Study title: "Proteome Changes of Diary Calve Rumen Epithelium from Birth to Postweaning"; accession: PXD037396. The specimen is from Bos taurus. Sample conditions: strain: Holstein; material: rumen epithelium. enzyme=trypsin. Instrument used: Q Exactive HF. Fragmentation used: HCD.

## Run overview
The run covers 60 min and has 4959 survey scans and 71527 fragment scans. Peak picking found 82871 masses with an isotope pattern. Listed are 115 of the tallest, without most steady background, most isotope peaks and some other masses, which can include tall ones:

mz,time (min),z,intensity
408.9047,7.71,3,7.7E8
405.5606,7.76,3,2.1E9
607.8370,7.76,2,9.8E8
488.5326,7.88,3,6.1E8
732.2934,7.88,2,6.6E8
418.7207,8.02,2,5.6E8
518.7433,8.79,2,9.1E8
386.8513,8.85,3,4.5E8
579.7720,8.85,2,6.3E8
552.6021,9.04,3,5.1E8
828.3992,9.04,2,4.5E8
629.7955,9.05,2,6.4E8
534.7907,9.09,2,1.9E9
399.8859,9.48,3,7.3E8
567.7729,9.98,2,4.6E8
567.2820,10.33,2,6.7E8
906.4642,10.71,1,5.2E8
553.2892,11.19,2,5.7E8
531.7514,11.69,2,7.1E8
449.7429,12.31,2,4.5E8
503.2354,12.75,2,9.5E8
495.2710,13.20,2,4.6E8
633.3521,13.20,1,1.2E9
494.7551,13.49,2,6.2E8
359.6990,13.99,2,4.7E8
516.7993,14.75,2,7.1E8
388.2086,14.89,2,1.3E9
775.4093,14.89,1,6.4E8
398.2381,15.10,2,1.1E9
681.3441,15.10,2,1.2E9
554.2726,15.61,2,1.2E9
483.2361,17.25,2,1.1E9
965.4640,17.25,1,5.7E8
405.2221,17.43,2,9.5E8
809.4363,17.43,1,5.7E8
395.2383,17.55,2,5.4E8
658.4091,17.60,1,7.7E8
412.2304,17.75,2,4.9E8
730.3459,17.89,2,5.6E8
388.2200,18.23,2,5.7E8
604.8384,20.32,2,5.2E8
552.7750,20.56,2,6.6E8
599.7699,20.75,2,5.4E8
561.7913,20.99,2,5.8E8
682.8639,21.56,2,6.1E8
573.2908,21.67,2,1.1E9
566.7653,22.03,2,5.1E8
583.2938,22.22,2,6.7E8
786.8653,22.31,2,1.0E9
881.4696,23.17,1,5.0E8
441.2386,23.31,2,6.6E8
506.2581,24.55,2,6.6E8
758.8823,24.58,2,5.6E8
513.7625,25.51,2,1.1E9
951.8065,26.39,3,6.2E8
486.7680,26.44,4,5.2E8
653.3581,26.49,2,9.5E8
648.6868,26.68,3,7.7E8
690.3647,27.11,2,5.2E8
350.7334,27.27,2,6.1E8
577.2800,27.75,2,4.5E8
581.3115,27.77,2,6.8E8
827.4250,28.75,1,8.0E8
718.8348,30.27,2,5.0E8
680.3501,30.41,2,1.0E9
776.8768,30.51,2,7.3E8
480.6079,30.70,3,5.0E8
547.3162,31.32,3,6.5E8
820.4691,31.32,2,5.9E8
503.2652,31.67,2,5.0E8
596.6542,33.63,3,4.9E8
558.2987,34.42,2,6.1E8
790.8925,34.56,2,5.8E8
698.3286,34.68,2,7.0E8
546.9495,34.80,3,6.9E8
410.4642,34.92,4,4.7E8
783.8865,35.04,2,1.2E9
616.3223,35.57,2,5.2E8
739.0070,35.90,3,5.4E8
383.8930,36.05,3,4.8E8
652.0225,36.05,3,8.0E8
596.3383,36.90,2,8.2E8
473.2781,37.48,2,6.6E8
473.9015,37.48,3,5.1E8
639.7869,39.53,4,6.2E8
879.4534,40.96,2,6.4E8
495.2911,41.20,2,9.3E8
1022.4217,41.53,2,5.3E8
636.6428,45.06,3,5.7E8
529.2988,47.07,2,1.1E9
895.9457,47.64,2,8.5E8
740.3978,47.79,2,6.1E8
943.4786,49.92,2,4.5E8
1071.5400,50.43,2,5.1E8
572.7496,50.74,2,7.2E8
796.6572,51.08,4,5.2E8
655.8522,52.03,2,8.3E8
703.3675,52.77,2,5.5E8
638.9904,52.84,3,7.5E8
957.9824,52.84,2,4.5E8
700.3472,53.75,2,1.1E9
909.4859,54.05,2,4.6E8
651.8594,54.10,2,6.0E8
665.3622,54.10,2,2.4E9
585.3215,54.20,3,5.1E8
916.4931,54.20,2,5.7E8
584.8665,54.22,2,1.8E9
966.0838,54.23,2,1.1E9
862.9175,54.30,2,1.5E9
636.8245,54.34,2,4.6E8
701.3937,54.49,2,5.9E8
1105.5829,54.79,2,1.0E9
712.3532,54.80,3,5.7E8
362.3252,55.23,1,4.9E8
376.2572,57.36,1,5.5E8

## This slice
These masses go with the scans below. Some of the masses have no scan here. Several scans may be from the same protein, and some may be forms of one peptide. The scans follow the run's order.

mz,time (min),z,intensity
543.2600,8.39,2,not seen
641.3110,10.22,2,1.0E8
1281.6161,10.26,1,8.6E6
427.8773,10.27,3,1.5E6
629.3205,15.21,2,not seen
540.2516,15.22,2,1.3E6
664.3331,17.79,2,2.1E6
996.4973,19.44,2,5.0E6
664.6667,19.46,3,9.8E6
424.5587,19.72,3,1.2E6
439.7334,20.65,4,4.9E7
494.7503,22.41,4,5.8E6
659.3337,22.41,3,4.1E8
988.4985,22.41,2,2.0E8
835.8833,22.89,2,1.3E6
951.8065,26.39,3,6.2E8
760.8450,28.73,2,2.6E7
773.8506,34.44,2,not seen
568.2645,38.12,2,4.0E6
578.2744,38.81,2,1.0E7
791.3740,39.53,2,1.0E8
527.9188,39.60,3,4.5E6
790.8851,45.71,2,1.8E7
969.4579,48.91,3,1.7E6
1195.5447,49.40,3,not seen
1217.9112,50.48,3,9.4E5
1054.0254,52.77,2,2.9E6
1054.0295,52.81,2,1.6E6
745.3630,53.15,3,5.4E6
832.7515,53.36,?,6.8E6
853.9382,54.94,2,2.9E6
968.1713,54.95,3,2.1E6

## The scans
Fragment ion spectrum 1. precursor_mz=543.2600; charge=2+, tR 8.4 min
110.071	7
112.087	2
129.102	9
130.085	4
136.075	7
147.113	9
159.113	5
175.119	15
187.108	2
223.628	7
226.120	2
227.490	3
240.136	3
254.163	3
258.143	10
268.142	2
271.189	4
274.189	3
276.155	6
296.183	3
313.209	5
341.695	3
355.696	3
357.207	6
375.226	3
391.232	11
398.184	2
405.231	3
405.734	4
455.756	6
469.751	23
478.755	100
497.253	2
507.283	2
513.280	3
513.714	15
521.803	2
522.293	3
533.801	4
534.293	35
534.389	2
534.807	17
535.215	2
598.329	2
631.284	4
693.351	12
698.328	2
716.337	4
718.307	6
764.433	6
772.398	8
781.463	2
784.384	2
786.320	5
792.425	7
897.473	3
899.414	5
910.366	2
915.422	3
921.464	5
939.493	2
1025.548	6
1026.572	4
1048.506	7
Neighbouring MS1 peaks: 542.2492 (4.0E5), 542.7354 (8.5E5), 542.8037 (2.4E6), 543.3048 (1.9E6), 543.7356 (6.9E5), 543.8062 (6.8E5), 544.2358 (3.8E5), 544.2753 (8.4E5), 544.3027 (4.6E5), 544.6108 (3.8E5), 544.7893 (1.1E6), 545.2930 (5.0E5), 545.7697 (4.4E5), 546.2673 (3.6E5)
Sequence: SVLC(+57.02)EGHQR
Certainty: 0.90
Fragment matches: imm H at 110.07; imm R-NH3 at 112.09; a2 at 159.11; y1 at 175.12; b2 at 187.11; y4 at 497.25; y6 at 786.32; y7 at 899.41

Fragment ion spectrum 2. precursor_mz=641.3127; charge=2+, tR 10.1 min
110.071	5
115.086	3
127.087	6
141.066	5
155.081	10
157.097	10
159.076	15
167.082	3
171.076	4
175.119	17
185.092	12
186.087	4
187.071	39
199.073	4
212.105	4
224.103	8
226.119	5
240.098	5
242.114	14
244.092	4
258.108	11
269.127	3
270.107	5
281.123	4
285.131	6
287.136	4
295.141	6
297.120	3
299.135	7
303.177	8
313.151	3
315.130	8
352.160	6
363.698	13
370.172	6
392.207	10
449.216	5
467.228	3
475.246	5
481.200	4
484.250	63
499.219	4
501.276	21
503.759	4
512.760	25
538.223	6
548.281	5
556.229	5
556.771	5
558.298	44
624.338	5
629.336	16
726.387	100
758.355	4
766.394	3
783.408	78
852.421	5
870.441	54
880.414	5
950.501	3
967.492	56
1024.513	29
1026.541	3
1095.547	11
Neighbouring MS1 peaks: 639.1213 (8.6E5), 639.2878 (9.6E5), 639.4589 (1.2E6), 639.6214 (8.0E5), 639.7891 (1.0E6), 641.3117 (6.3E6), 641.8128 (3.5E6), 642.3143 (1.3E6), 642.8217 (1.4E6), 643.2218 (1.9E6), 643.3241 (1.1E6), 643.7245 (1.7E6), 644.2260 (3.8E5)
Sequence: GEAGPSGPAGPTGAR
Certainty: 0.99
Fragment matches: int(GP-CO) at 127.09; int(GP) at 155.08; int(PS-CO) at 157.10; a2 at 159.08; int(PS-H2O) at 167.08; y1 at 175.12; int(PS) at 185.09; b2 at 187.07; int(GPS-H2O) at 224.10; int(AGP) at 226.12; b3-H2O at 240.10; int(GPS) at 242.11; b3 at 258.11; a4 at 287.14; b4-H2O at 297.12; int(GPSG) at 299.14; y3 at 303.18; int(AGPS) at 313.15; b4 at 315.13; y8++ at 363.70; y9++ at 392.21; y11-H2O++ at 475.25; b6-H2O at 481.20; y11++ at 484.25; y5 at 501.28; y12-H2O++ at 503.76; y12++ at 512.76; b7-H2O at 538.22; y13++ at 548.28; b7 at 556.23; y6 at 558.30; y7 at 629.34; y8 at 726.39; y9 at 783.41; y10 at 870.44; y11 at 967.49; y12 at 1024.51; y13 at 1095.55

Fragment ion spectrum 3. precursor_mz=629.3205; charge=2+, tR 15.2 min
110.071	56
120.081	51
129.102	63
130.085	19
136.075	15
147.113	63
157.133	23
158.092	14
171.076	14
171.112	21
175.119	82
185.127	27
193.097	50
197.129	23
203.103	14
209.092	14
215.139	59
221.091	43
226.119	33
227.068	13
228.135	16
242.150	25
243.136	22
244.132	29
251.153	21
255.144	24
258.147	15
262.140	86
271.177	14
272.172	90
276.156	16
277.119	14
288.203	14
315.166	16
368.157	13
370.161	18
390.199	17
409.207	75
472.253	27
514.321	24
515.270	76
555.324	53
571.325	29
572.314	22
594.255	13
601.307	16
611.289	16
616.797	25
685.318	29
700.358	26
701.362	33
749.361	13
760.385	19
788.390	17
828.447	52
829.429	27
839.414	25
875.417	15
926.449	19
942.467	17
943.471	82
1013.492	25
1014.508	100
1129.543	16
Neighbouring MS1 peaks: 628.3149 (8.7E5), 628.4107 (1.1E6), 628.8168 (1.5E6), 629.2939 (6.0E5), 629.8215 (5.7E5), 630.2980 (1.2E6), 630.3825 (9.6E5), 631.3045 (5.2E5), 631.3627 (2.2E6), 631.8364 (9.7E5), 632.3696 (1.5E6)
Sequence: DKADSSVPSVPR
Certainty: 0.98
Fragment matches: y1-NH3 at 158.09; y1 at 175.12; b2-H2O at 226.12; b2 at 244.13; y2-NH3 at 255.14; y2 at 272.17; b3 at 315.17; y9++ at 472.25; y5 at 555.32; b7-H2O at 685.32; y8 at 828.45; y9-NH3 at 926.45; y9 at 943.47; y10 at 1014.51

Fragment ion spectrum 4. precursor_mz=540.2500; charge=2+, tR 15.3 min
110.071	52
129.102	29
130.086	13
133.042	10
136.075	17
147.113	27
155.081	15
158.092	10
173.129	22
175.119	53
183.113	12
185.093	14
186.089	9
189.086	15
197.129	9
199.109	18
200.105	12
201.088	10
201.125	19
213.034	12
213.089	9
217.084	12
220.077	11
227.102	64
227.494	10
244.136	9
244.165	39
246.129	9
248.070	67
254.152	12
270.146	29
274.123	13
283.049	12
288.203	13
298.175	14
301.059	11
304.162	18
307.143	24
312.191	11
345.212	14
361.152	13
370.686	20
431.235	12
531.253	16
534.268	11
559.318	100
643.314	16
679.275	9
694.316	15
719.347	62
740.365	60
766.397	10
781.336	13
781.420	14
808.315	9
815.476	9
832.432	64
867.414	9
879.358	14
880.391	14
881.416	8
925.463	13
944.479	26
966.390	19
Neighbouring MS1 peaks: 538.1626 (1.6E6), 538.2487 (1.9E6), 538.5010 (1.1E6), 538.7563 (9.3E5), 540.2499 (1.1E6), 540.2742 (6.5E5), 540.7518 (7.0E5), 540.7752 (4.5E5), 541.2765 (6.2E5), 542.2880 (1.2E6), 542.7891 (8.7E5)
Sequence: SC(+57.02)LC(+57.02)PTVSR
Certainty: 0.95
Fragment matches: imm C(cam) at 133.04; y1-NH3 at 158.09; y1 at 175.12; a2 at 220.08; b2 at 248.07; int(PTV) at 298.18; b3 at 361.15; y5 at 559.32; y6 at 719.35; y7 at 832.43

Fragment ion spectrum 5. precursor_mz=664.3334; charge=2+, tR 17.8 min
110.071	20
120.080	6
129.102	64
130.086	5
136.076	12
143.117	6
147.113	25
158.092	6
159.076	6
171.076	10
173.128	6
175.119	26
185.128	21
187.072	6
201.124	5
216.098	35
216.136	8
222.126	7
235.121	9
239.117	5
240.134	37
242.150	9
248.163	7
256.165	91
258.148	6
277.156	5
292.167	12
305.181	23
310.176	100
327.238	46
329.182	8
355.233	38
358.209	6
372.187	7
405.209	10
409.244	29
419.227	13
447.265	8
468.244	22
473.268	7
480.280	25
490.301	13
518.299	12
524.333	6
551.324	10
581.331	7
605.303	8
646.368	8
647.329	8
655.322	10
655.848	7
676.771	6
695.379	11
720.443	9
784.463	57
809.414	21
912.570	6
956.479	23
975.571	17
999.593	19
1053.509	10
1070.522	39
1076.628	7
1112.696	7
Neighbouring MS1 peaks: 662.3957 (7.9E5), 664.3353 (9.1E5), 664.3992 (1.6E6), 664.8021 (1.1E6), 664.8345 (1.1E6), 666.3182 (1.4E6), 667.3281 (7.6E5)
Sequence: EKNFNNLYGTK
Certainty: 0.99
Fragment matches: imm F at 120.08; y1-H2O at 129.10; y1-NH3 at 130.09; imm Y at 136.08; y1 at 147.11; b2-H2O at 240.13; y2 at 248.16; b2 at 258.15; y3 at 305.18; b3 at 372.19; y7++ at 405.21; y4 at 468.24; y5 at 581.33; precursor-H2O++ at 655.32; y6 at 695.38; y7 at 809.41; y8 at 956.48; y9-NH3 at 1053.51; y9 at 1070.52

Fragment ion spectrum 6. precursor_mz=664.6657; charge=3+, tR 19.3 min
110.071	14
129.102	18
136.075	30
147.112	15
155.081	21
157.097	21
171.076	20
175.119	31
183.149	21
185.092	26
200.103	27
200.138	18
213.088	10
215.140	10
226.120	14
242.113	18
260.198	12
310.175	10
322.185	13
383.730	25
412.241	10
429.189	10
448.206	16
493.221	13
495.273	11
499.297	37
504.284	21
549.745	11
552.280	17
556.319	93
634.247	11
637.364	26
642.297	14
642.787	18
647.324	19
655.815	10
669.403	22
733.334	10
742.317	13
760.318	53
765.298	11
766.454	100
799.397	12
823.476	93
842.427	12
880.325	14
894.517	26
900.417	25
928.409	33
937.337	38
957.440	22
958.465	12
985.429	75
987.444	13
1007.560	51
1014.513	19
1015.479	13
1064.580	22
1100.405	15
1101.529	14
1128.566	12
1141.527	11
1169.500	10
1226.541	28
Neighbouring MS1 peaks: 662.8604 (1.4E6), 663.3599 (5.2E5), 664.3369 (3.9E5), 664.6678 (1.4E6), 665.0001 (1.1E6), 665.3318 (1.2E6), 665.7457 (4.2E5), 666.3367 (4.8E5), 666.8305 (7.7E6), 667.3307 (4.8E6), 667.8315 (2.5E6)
Sequence: SGDRGETGPAGP(+15.99)AGPIGPVGAR
Certainty: 0.90
Fragment matches: int(VG-CO) at 129.10; int(GP) at 155.08; int(VG) at 157.10; int(GP(+15.99)) at 171.08; y1 at 175.12; int(P(+15.99)A) at 185.09; int(GPA) at 226.12; int(AGP(+15.99)) at 242.11; y8++ at 383.73; y9++ at 412.24; b9++ at 429.19; b11++ at 493.22; y5 at 499.30; y11++ at 504.28; b12++ at 549.75; y6 at 556.32; y7 at 669.40; b8 at 760.32; y8 at 766.45; y9 at 823.48; y10 at 894.52; a10 at 900.42; b10 at 928.41; a11 at 957.44; b11 at 985.43; y11 at 1007.56; y12 at 1064.58; b14 at 1226.54

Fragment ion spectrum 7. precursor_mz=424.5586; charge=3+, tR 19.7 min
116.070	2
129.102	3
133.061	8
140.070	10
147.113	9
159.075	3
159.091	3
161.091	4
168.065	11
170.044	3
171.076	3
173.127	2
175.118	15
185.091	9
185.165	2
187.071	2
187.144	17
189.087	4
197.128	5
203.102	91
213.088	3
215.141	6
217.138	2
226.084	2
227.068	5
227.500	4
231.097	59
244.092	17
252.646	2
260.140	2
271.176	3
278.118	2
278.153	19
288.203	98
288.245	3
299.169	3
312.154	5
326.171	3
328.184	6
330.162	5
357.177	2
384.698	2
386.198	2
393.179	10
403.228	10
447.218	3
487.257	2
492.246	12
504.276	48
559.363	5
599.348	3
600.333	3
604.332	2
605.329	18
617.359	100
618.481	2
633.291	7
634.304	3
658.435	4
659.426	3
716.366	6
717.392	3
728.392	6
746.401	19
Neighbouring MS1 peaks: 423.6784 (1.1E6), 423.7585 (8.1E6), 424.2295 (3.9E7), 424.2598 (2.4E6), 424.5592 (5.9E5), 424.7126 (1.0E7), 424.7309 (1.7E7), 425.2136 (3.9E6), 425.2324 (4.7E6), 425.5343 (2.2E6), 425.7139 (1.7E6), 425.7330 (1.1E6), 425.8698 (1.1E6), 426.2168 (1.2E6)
Sequence: NIIYTYKDNK
Certainty: 0.45
Other contenders: something unlisted (prob. 0.55)
Fragment matches: y1-H2O at 129.10; y1 at 147.11; y4++ at 252.65; y6++ at 384.70; b4-NH3 at 487.26; b4 at 504.28; b5 at 605.33

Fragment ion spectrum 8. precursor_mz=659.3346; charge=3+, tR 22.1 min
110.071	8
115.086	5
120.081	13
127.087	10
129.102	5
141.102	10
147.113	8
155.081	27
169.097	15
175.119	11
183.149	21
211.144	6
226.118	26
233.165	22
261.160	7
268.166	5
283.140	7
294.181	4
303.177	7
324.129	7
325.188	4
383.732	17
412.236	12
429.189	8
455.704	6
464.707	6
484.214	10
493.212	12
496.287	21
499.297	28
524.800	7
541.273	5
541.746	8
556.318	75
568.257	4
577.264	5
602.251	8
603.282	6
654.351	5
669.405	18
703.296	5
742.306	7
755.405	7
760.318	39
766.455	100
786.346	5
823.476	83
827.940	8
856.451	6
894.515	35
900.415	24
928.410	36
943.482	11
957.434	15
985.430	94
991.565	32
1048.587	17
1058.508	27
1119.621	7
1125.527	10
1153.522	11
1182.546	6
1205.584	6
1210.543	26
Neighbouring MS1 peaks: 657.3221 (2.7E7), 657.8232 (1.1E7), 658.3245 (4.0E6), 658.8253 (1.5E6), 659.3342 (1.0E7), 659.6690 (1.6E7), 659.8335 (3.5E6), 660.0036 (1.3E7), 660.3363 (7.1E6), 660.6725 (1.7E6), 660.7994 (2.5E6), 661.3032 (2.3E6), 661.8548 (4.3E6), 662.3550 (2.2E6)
Compared with scan 6, the neutral mass is about 15.99 Da lighter. Shared peaks include scan 6's y1, y5, y6, y7, y8, y8++, y9 and y10. Moved by the same mass, divided by the ion's charge: scan 6's b12++ to 541.75, b14 to 1210.54, y11 to 991.57, y11++ to 496.29, y12 to 1048.59.
Sequence: SGDRGETGPAGPAGPIGPVGAR
Certainty: 0.99
Fragment matches: int(GP-CO) at 127.09; int(PA-CO) at 141.10; int(GP) at 155.08; int(PA) at 169.10; y1 at 175.12; int(PI-CO) at 183.15; int(PI) at 211.14; int(GPA) at 226.12; int(GPI) at 268.17; int(GPAG) at 283.14; y3 at 303.18; int(GPIG) at 325.19; y8++ at 383.73; b9++ at 429.19; b10-H2O++ at 455.70; b10++ at 464.71; b11-H2O++ at 484.21; y11++ at 496.29; y5 at 499.30; y12++ at 524.80; b12++ at 541.75; y6 at 556.32; b13-H2O++ at 568.26; b13++ at 577.26; b6 at 602.25; y7 at 669.41; b7 at 703.30; b8-H2O at 742.31; b8 at 760.32; y8 at 766.46; y9 at 823.48; y10 at 894.52; a10 at 900.42; b10 at 928.41; a11 at 957.43; b11 at 985.43; y11 at 991.57; y12 at 1048.59; y13 at 1119.62; a13 at 1125.53; b13 at 1153.52; a14 at 1182.55; b14 at 1210.54

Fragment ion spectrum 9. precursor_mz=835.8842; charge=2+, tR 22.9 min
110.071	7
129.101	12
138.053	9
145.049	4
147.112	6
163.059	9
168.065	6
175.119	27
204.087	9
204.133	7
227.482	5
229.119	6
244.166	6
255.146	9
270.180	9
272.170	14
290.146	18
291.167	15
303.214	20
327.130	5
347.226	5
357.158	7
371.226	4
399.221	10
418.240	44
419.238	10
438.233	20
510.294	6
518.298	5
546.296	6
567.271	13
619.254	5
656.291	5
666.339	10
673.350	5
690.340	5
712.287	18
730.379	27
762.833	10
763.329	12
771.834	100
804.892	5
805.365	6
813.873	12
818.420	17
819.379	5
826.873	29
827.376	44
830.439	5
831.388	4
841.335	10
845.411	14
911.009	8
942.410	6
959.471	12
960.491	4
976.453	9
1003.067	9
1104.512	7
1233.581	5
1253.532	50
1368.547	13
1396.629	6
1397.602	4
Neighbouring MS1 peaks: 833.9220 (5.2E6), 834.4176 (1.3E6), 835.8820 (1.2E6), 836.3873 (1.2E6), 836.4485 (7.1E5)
Sequence: LGQEFDEVTPDDRK, carrying a sodium ion in place of a proton (+21.982 Da) at an undetermined site
Certainty: 0.35
Other contenders: something unlisted (prob. 0.65)
Fragment matches: y1-H2O at 129.10; y1 at 147.11; y2 at 303.21; y3 at 418.24; b6 at 712.29; b13++ at 762.83; b13++ 13C at 763.33; precursor-H2O++ at 826.87; precursor-NH3++ at 827.38; y7 at 830.44; b7 at 841.34; y8 at 959.47; b11 at 1253.53; b12 at 1368.55

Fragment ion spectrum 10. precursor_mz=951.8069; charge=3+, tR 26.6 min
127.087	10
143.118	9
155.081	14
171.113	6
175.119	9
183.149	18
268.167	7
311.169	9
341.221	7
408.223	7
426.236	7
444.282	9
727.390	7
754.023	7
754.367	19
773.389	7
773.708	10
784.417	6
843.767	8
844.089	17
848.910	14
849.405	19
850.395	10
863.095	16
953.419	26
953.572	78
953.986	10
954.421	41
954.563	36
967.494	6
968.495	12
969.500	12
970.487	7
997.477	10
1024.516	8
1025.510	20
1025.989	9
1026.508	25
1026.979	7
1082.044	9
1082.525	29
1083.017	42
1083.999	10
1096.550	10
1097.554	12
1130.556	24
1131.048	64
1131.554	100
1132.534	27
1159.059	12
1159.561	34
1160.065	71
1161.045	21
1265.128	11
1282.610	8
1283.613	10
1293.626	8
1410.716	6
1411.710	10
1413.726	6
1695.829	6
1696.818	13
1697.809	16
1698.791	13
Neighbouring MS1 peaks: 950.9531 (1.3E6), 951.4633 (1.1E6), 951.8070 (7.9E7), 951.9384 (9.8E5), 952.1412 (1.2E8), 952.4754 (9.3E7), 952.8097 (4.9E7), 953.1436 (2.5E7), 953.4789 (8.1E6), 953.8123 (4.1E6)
Sequence: GLTGPIGPP(+15.99)GPAGAP(+15.99)GDKGEAGPSGPAGPTGAR
Certainty: 0.30
Other contenders: something unlisted (prob. 0.70)
Fragment matches: a2 at 143.12; b2 at 171.11; y1 at 175.12; b4-H2O at 311.17; b5-H2O at 408.22; b5 at 426.24; y17-NH3++ at 754.37; y11 at 967.49; y12 at 1024.52

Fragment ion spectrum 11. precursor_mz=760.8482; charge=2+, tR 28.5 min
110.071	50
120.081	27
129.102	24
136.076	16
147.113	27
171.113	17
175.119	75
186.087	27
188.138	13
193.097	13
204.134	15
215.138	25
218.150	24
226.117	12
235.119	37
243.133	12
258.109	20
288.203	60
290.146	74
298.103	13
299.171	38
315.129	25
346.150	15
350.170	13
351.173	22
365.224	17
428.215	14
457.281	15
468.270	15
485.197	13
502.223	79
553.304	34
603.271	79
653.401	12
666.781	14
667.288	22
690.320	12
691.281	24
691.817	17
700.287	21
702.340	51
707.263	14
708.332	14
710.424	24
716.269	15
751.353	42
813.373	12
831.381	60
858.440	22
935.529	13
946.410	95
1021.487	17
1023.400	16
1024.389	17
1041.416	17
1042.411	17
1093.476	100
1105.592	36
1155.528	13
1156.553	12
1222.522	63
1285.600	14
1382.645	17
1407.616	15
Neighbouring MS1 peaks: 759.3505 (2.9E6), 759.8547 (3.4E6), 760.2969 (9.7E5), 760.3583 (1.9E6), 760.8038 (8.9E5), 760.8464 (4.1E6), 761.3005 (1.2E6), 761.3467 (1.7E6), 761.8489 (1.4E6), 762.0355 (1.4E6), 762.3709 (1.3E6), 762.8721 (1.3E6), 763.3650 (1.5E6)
Sequence: LGQEFDEVTPDDR
Certainty: 0.99
Fragment matches: imm F at 120.08; b2 at 171.11; y1 at 175.12; int(GQ) at 186.09; int(QE) at 258.11; y2 at 290.15; b3 at 299.17; int(GQE) at 315.13; b4 at 428.22; y4-NH3 at 485.20; y4 at 502.22; y5 at 603.27; y11-H2O++ at 666.78; y11-NH3++ at 667.29; b6 at 690.32; y6 at 702.34; y7-H2O at 813.37; y7 at 831.38; y8 at 946.41; y9 at 1093.48; y10 at 1222.52; y12 at 1407.62

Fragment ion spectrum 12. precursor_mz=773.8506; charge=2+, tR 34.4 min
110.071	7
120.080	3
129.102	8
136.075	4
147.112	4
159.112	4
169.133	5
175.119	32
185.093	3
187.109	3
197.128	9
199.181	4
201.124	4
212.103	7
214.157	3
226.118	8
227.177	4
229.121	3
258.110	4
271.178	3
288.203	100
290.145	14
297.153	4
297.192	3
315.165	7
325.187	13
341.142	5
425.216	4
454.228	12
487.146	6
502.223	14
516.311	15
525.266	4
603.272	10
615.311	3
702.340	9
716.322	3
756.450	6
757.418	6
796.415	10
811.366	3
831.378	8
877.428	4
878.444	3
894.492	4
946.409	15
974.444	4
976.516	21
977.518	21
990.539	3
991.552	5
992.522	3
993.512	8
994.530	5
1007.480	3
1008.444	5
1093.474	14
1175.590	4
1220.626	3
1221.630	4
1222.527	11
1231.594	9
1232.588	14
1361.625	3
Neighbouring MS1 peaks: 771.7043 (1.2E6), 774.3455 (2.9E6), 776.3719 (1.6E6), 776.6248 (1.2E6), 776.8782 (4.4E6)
Against scan 11, this peptide measures about 26.00 Da heavier. The peaks in common include that scan's y2, y4, y5, y6, y7, y8, y9 and y10. Moved by the same mass: scan 11's b4 to 454.23, b6 to 716.32.
Sequence: (+26.02)-LGQEFDEVTPDDR
Certainty: 0.90
Fragment matches: imm F at 120.08; a2 at 169.13; y1 at 175.12; b2 at 197.13; y2 at 290.15; a3 at 297.19; b3 at 325.19; b4 at 454.23; y4 at 502.22; y5 at 603.27; y6 at 702.34; b6 at 716.32; y7 at 831.38; y8 at 946.41; y9 at 1093.47; y10 at 1222.53

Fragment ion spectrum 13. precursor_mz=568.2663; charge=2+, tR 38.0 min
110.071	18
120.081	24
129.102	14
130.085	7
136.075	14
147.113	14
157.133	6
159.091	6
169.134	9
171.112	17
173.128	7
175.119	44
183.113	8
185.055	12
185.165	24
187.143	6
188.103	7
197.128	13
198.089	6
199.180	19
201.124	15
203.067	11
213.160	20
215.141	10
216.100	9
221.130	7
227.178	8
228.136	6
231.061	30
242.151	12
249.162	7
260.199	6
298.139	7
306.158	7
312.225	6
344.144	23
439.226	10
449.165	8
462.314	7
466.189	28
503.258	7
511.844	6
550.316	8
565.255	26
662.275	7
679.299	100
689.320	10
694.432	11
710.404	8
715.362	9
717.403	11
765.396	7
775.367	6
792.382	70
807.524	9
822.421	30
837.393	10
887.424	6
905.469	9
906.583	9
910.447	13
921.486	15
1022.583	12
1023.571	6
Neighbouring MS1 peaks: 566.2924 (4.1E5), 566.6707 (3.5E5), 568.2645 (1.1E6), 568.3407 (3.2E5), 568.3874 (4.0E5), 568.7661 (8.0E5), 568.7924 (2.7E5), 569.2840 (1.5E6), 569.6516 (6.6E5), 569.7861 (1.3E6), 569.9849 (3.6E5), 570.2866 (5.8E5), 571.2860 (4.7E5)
Sequence: DDLLNVC(+57.02)MR
Certainty: 0.99
Fragment matches: y1 at 175.12; a2 at 203.07; int(LN) at 228.14; b2 at 231.06; y2 at 306.16; b3 at 344.14; y3-NH3 at 449.17; y3 at 466.19; y4 at 565.26; y5-NH3 at 662.28; y5 at 679.30; y6 at 792.38; y7 at 905.47

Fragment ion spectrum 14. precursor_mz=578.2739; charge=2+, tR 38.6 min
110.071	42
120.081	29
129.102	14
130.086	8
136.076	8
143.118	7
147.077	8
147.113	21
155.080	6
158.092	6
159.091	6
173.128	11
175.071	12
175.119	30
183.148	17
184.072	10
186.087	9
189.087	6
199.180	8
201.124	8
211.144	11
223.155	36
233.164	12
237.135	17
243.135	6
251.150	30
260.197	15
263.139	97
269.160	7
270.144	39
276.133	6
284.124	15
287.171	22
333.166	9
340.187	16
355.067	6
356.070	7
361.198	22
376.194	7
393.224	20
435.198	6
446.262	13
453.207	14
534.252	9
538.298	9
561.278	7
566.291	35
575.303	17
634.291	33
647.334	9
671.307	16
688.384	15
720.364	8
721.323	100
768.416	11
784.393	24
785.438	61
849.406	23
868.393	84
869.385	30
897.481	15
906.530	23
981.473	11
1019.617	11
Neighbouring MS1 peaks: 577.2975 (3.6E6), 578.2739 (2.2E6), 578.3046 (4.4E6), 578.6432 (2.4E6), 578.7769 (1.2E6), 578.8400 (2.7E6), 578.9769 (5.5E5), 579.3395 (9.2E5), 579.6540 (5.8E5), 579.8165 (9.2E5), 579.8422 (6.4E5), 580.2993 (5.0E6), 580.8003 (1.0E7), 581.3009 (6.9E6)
Sequence: SSLFSGSEWR
Certainty: 0.99
Fragment matches: imm F at 120.08; a2 at 147.08; y1-NH3 at 158.09; imm W at 159.09; b2 at 175.07; y1 at 175.12; b3-H2O at 270.14; y2 at 361.20; y5 at 634.29; y6 at 721.32; y7 at 868.39; y8 at 981.47

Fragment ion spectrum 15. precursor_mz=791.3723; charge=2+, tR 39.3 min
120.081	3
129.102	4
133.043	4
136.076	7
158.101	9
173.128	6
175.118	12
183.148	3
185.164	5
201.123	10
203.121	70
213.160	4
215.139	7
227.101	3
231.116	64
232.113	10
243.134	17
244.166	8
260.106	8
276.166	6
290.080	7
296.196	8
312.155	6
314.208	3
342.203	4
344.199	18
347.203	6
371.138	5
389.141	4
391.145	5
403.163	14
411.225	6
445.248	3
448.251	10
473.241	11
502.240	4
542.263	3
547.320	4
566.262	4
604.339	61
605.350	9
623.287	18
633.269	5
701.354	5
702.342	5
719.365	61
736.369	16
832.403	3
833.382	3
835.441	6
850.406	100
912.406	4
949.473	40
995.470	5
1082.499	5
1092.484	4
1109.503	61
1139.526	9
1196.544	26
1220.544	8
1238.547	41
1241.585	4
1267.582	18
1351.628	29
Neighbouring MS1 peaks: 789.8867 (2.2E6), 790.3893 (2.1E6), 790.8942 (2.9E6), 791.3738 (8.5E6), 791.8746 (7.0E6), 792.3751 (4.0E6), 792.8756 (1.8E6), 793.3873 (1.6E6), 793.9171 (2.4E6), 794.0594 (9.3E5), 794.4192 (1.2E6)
Sequence: MVLEC(+57.02)VMN(+0.98)GVTATR
Certainty: 0.99
Fragment matches: imm C(cam) at 133.04; int(VT-CO) at 173.13; y1 at 175.12; int(VL-CO) at 185.16; int(VT) at 201.12; a2 at 203.12; int(VL) at 213.16; int(LE-CO) at 215.14; b2 at 231.12; int(C(+57.02)V-CO) at 232.11; int(LE) at 243.13; int(C(+57.02)V) at 260.11; y2 at 276.17; int(EC(+57.02)) at 290.08; int(VLE) at 342.20; b3 at 344.20; y3 at 347.20; int(C(+57.02)VM) at 391.15; int(LEC(+57.02)) at 403.16; a4 at 445.25; y4 at 448.25; b4 at 473.24; y5 at 547.32; y6 at 604.34; b5 at 633.27; y7-H2O at 701.35; y7-NH3 at 702.34; y7 at 719.37; y8-H2O at 832.40; y8-NH3 at 833.38; y8 at 850.41; y9 at 949.47; y10-NH3 at 1092.48; y10 at 1109.50; y11-H2O at 1220.54; y11 at 1238.55; y12 at 1351.63

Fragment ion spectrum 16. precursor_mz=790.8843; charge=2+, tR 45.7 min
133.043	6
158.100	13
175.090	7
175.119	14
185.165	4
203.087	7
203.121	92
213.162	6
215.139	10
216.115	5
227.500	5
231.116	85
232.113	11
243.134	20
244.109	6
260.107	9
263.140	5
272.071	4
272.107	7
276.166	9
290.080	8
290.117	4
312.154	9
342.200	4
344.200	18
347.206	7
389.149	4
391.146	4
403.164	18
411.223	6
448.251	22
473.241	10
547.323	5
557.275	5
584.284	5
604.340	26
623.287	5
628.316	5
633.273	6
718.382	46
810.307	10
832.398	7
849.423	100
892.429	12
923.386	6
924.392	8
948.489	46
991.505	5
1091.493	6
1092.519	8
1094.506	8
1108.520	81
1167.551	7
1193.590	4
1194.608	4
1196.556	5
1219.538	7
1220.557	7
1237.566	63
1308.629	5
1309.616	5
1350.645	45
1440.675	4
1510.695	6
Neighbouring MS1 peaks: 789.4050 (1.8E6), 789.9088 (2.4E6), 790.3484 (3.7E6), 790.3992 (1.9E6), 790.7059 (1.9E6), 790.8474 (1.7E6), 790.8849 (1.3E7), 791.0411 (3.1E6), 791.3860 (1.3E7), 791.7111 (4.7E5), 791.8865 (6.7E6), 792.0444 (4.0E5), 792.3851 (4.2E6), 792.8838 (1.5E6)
Against scan 15, this peptide measures about 0.98 Da lighter. Shared peaks include scan 15's b4, b5, y1, y2, y3, y4, y5 and y6. Moved by the same mass: scan 15's y7 to 718.38, y8 to 849.42, y9 to 948.49, y10 to 1108.52, y11 to 1237.57.
Sequence: MVLEC(+57.02)VMNGVTATR
Certainty: 0.99
Fragment matches: imm C(cam) at 133.04; y1 at 175.12; int(VL-CO) at 185.17; a2 at 203.12; int(VL) at 213.16; int(LE-CO) at 215.14; b2 at 231.12; int(C(+57.02)V-CO) at 232.11; int(LE) at 243.13; int(C(+57.02)V) at 260.11; int(EC(+57.02)-H2O) at 272.07; y2 at 276.17; int(EC(+57.02)) at 290.08; int(VLE) at 342.20; b3 at 344.20; y3 at 347.21; int(EC(+57.02)V) at 389.15; int(C(+57.02)VM) at 391.15; int(LEC(+57.02)) at 403.16; y4 at 448.25; b4 at 473.24; y5 at 547.32; y6 at 604.34; b5 at 633.27; y7 at 718.38; y8-NH3 at 832.40; y8 at 849.42; y9 at 948.49; y10-NH3 at 1091.49; y10 at 1108.52; y11 at 1237.57; y12 at 1350.65

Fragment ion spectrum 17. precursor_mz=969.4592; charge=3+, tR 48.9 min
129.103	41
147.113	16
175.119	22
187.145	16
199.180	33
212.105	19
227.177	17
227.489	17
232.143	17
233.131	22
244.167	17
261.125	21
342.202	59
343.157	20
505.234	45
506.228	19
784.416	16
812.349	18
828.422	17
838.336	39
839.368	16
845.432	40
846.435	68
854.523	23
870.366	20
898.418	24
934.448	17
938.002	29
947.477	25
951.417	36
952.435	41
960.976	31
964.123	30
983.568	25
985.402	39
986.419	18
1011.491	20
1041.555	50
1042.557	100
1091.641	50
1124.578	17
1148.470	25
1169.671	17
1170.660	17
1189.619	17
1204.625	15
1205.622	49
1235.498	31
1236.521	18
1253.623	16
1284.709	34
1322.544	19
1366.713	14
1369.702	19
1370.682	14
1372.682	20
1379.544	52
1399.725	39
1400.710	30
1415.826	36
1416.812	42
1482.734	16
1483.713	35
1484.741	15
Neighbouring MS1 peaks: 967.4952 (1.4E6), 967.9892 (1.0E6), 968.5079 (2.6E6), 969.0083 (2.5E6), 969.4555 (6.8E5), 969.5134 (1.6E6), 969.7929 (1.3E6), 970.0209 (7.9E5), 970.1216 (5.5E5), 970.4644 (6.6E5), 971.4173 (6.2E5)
Sequence: RPIIQFVESVDDKGSSYFSMDSGEGR
Certainty: 0.99
Fragment matches: y1 at 175.12; y2 at 232.14; y5 at 505.23; b14-NH3++ at 784.42; y8 at 838.34; b7 at 854.52; b8 at 983.57; y9 at 985.40; y10 at 1148.47; b10 at 1169.67; y11 at 1235.50; b11 at 1284.71; y12 at 1322.54; y13 at 1379.54; b12 at 1399.73

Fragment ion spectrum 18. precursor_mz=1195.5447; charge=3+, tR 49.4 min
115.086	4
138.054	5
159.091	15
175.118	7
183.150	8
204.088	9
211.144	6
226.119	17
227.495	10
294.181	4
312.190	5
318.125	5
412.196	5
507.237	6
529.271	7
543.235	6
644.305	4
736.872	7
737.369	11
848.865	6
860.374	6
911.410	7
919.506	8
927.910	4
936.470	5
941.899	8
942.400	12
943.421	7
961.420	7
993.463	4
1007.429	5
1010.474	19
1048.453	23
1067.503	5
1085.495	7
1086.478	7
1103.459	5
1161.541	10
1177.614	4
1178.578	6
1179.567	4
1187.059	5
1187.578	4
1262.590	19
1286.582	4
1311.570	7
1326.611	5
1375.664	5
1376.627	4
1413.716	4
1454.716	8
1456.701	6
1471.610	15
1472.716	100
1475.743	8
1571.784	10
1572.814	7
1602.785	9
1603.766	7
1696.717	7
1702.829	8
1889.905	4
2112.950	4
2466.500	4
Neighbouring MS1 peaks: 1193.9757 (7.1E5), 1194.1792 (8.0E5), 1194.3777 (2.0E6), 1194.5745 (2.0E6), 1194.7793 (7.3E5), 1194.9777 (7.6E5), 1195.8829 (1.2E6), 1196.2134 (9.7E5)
Sequence: KFC(+57.02)ASGPYVGEDC(+57.02)PQWMVPITISTSEDSSHAK
Certainty: 0.99
Fragment matches: imm W at 159.09; int(PI-CO) at 183.15; int(PI) at 211.14; int(PQ) at 226.12; int(PIT-H2O) at 294.18; int(PIT) at 312.19; int(WM) at 318.13; int(PQW) at 412.20; b4 at 507.24; y5 at 529.27; int(PQWM) at 543.24; y6 at 644.31; y14++ at 736.87; y14++ 13C at 737.37; b15++ at 848.87; y8 at 860.37; b8 at 911.41; b16++ at 941.90; b16++ 13C at 942.40; y9-H2O at 943.42; y9 at 961.42; b9-NH3 at 993.46; b17++ at 1007.43; b9 at 1010.47; y10 at 1048.45; b10 at 1067.50; y11 at 1161.54; y12 at 1262.59; b12 at 1311.57; y13 at 1375.66; y14-H2O at 1454.72; b13 at 1471.61; y14 at 1472.72; y15 at 1571.78; b15 at 1696.72; y16 at 1702.83

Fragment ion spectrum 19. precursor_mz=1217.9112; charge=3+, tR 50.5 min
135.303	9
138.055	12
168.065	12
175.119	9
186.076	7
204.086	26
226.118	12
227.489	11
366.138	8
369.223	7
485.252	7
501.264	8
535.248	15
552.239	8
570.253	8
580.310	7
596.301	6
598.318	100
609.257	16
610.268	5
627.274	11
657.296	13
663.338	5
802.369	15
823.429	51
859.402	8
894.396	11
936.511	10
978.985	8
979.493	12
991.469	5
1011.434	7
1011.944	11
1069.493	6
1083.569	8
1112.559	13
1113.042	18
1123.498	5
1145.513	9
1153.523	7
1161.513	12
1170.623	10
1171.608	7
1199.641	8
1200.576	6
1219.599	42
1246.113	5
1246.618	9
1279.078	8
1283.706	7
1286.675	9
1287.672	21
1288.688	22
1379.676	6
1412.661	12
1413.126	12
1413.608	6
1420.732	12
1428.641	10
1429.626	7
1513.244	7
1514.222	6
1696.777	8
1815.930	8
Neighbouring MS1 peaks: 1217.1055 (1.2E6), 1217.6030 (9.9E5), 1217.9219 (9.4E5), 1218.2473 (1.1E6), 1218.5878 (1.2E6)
Sequence: TGDAGPAGPP(+15.99)GPP(+15.99)GPP(+15.99)GPP(+15.99)GPPSGGYDLSFLPQPPQEK
Certainty: 0.35
Other contenders: something unlisted (prob. 0.65)
Fragment matches: int(PQ) at 226.12; y4 at 501.26; int(PP(+15.99)GPP(+15.99)G) at 535.25; b7-H2O at 552.24; b7 at 570.25; y5-H2O at 580.31; y5 at 598.32; b8-H2O at 609.26; b8 at 627.27; y7 at 823.43; b11 at 894.40; y8 at 936.51; y18++ at 978.99; y18++ 13C at 979.49; y9 at 1083.57; y21++ at 1112.56; b14 at 1161.51; y10 at 1170.62; y24++ at 1246.11; y24++ 13C at 1246.62; y11 at 1283.71; y27++ at 1379.68; b17 at 1428.64; y30++ at 1513.24

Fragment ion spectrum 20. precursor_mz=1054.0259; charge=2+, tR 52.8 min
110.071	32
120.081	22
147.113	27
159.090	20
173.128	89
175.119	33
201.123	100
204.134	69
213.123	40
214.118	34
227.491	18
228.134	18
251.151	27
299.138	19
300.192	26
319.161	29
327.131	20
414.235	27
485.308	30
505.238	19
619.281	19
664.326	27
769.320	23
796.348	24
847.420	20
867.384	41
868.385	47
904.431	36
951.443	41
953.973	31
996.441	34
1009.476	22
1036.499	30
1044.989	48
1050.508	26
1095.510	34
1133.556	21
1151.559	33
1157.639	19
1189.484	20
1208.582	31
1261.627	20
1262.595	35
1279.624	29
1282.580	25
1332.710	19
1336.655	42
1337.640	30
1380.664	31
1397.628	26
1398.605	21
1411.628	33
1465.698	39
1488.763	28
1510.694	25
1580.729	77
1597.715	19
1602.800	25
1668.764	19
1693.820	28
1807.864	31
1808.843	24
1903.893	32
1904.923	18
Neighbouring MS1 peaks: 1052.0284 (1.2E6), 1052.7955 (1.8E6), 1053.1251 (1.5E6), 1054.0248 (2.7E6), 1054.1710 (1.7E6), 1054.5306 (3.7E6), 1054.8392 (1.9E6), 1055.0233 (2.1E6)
Sequence: unassigned

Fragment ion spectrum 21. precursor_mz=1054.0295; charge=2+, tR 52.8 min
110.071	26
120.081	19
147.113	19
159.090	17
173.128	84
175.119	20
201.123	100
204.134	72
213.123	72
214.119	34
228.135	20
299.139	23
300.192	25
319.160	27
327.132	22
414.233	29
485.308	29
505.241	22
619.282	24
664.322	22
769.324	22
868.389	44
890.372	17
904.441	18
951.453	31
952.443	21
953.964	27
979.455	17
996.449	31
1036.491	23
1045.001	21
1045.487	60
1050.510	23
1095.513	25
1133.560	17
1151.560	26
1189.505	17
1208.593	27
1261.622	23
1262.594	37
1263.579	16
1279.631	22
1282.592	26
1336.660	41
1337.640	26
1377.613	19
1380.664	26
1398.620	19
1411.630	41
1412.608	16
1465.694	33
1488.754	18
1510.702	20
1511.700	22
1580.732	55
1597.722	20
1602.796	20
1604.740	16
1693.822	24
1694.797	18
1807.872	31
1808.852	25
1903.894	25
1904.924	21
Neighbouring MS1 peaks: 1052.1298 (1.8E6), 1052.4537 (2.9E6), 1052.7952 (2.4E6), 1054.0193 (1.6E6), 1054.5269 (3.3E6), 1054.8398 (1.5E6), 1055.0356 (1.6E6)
Sequence: unassigned

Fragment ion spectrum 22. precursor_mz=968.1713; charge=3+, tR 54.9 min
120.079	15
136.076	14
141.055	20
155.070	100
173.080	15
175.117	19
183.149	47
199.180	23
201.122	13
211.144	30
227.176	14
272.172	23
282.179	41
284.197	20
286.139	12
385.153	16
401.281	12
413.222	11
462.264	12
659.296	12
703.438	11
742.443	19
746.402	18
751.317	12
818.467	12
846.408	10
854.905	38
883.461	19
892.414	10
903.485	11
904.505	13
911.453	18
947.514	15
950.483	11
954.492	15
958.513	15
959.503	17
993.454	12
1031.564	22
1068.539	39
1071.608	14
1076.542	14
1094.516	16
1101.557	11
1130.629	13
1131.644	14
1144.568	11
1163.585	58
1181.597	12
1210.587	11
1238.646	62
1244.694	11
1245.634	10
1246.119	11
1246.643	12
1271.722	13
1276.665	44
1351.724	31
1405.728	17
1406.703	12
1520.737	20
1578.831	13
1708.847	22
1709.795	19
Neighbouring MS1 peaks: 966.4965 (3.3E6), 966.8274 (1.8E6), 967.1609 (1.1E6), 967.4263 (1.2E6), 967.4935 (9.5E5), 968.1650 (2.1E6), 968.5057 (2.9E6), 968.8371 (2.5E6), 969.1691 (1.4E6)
Sequence: TTPIAMSFAQFENLLGINAHTEDLLR
Certainty: 0.90
Fragment matches: imm F at 120.08; y1 at 175.12; int(PIA) at 282.18; int(LLG) at 284.20; y3 at 401.28; int(PIAM) at 413.22; y6 at 746.40; y7 at 883.46; y8 at 954.49; y9 at 1068.54; y20++ at 1144.57; y10 at 1181.60; y11 at 1238.65; y22++ at 1245.63; y12 at 1351.72; y14 at 1578.83

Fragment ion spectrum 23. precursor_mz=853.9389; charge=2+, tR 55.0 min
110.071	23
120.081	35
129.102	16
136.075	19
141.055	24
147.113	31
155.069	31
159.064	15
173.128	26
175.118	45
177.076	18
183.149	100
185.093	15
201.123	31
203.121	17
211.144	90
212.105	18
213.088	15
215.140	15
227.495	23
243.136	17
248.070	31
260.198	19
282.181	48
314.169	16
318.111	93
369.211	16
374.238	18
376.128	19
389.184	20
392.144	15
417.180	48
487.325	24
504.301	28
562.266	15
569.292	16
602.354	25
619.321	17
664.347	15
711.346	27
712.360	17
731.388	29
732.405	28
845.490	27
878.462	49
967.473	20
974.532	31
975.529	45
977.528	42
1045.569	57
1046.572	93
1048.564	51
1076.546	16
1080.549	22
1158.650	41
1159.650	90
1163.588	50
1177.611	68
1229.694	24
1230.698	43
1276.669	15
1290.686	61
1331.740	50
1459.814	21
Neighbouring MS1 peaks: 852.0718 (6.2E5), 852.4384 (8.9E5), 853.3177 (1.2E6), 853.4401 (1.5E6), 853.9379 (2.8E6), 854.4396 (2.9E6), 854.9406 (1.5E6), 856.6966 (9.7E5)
Sequence: ADMVIEAVFEDLNLK
Certainty: 0.99
Fragment matches: imm F at 120.08; y1-H2O at 129.10; y1 at 147.11; y2 at 260.20; int(IEA) at 314.17; b3 at 318.11; y3 at 374.24; a4 at 389.18; int(FED) at 392.14; b4 at 417.18; y4 at 487.33; y5 at 602.35; y6 at 731.39; y7 at 878.46; y8 at 977.53; y9 at 1048.56; y10 at 1177.61; y11 at 1290.69
Apparently also in the isolation window: SC(+57.02)QTALAEILDVMVR (2+, m/z 853.44): y1 at 175.12; b2 at 248.07; b3 at 376.13; y5 at 619.32; y6 at 732.41; y7 at 845.49; y8 at 974.53; y9 at 1045.57; y10 at 1158.65; y11 at 1229.69

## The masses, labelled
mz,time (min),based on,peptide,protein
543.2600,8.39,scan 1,SVLC(+57.02)EGHQR,CIAO1
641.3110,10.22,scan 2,GEAGPSGPAGPTGAR,COL1A1
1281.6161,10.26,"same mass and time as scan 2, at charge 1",GEAGPSGPAGPTGAR,COL1A1
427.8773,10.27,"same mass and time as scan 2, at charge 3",GEAGPSGPAGPTGAR,COL1A1
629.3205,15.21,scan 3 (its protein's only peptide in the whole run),DKADSSVPSVPR,SPINT2 (rests on one peptide)
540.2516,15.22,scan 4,SC(+57.02)LC(+57.02)PTVSR,GPCPD1
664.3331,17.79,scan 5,EKNFNNLYGTK,TRIM29
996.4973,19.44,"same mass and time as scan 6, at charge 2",SGDRGETGPAGP(+15.99)AGPIGPVGAR,COL1A1
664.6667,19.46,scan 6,SGDRGETGPAGP(+15.99)AGPIGPVGAR,COL1A1
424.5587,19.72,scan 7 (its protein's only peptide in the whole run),NIIYTYKDNK (only a guess),"GSAP, if the peptide is right (rests on one peptide)"
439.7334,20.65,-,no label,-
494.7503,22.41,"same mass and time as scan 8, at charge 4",SGDRGETGPAGPAGPIGPVGAR,COL1A1
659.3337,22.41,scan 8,SGDRGETGPAGPAGPIGPVGAR,COL1A1
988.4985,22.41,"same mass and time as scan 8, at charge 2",SGDRGETGPAGPAGPIGPVGAR,COL1A1
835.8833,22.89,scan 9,LGQEFDEVTPDDRK + a sodium ion in place of a proton (+21.982 Da) (site open) (only a guess),"a variant or close relative of FABP4, if the peptide is right"
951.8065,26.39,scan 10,GLTGPIGPP(+15.99)GPAGAP(+15.99)GDKGEAGPSGPAGPTGAR (only a guess),"COL1A1, if the peptide is right"
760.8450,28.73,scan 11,LGQEFDEVTPDDR,a variant or close relative of FABP4
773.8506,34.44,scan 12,(+26.02)-LGQEFDEVTPDDR,a variant or close relative of FABP4
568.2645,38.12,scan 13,DDLLNVC(+57.02)MR,TRIM29
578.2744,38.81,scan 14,SSLFSGSEWR,TRIM29
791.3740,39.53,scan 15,MVLEC(+57.02)VMN(+0.98)GVTATR,FABP4
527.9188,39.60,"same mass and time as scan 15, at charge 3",MVLEC(+57.02)VMN(+0.98)GVTATR,FABP4
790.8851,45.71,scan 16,MVLEC(+57.02)VMNGVTATR,FABP4
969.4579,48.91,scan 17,RPIIQFVESVDDKGSSYFSMDSGEGR,TRIM29
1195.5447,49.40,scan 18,KFC(+57.02)ASGPYVGEDC(+57.02)PQWMVPITISTSEDSSHAK,NPEPPS
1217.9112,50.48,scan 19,TGDAGPAGPP(+15.99)GPP(+15.99)GPP(+15.99)GPP(+15.99)GPPSGGYDLSFLPQPPQEK (only a guess),"COL1A1, if the peptide is right"
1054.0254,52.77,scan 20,no label,-
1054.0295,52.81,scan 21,no label,-
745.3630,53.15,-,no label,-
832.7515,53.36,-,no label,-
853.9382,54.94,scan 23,ADMVIEAVFEDLNLK,HADHA
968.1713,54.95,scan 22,TTPIAMSFAQFENLLGINAHTEDLLR,GPCPD1

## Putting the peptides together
- Scans 2, 6 and 8: 2 peptides of Collagen alpha-1(I) chain (COL1A1, P02453). These scans cover residues 781-795 and 1062-1083 of its 1463 residues. Scans 10 and 19 may belong here too.
- Scans 4 and 22: 2 peptides of Glycerophosphocholine phosphodiesterase GPCPD1 (GPCPD1, A0A3Q1N041). These scans cover residues 542-567 and 639-647 of its 672 residues.
- Scans 5, 13, 14 and 17: 4 peptides of Tripartite motif-containing protein 29 (TRIM29, A0A3Q1MGC2). These scans cover residues 67-102, 414-422 and 496-506 of its 617 residues.
- Scans 11, 12, 15 and 16: 2 peptides of Fatty acid-binding protein, adipocyte (FABP4, P48035) or of its close relatives. Scan 9 may belong here too.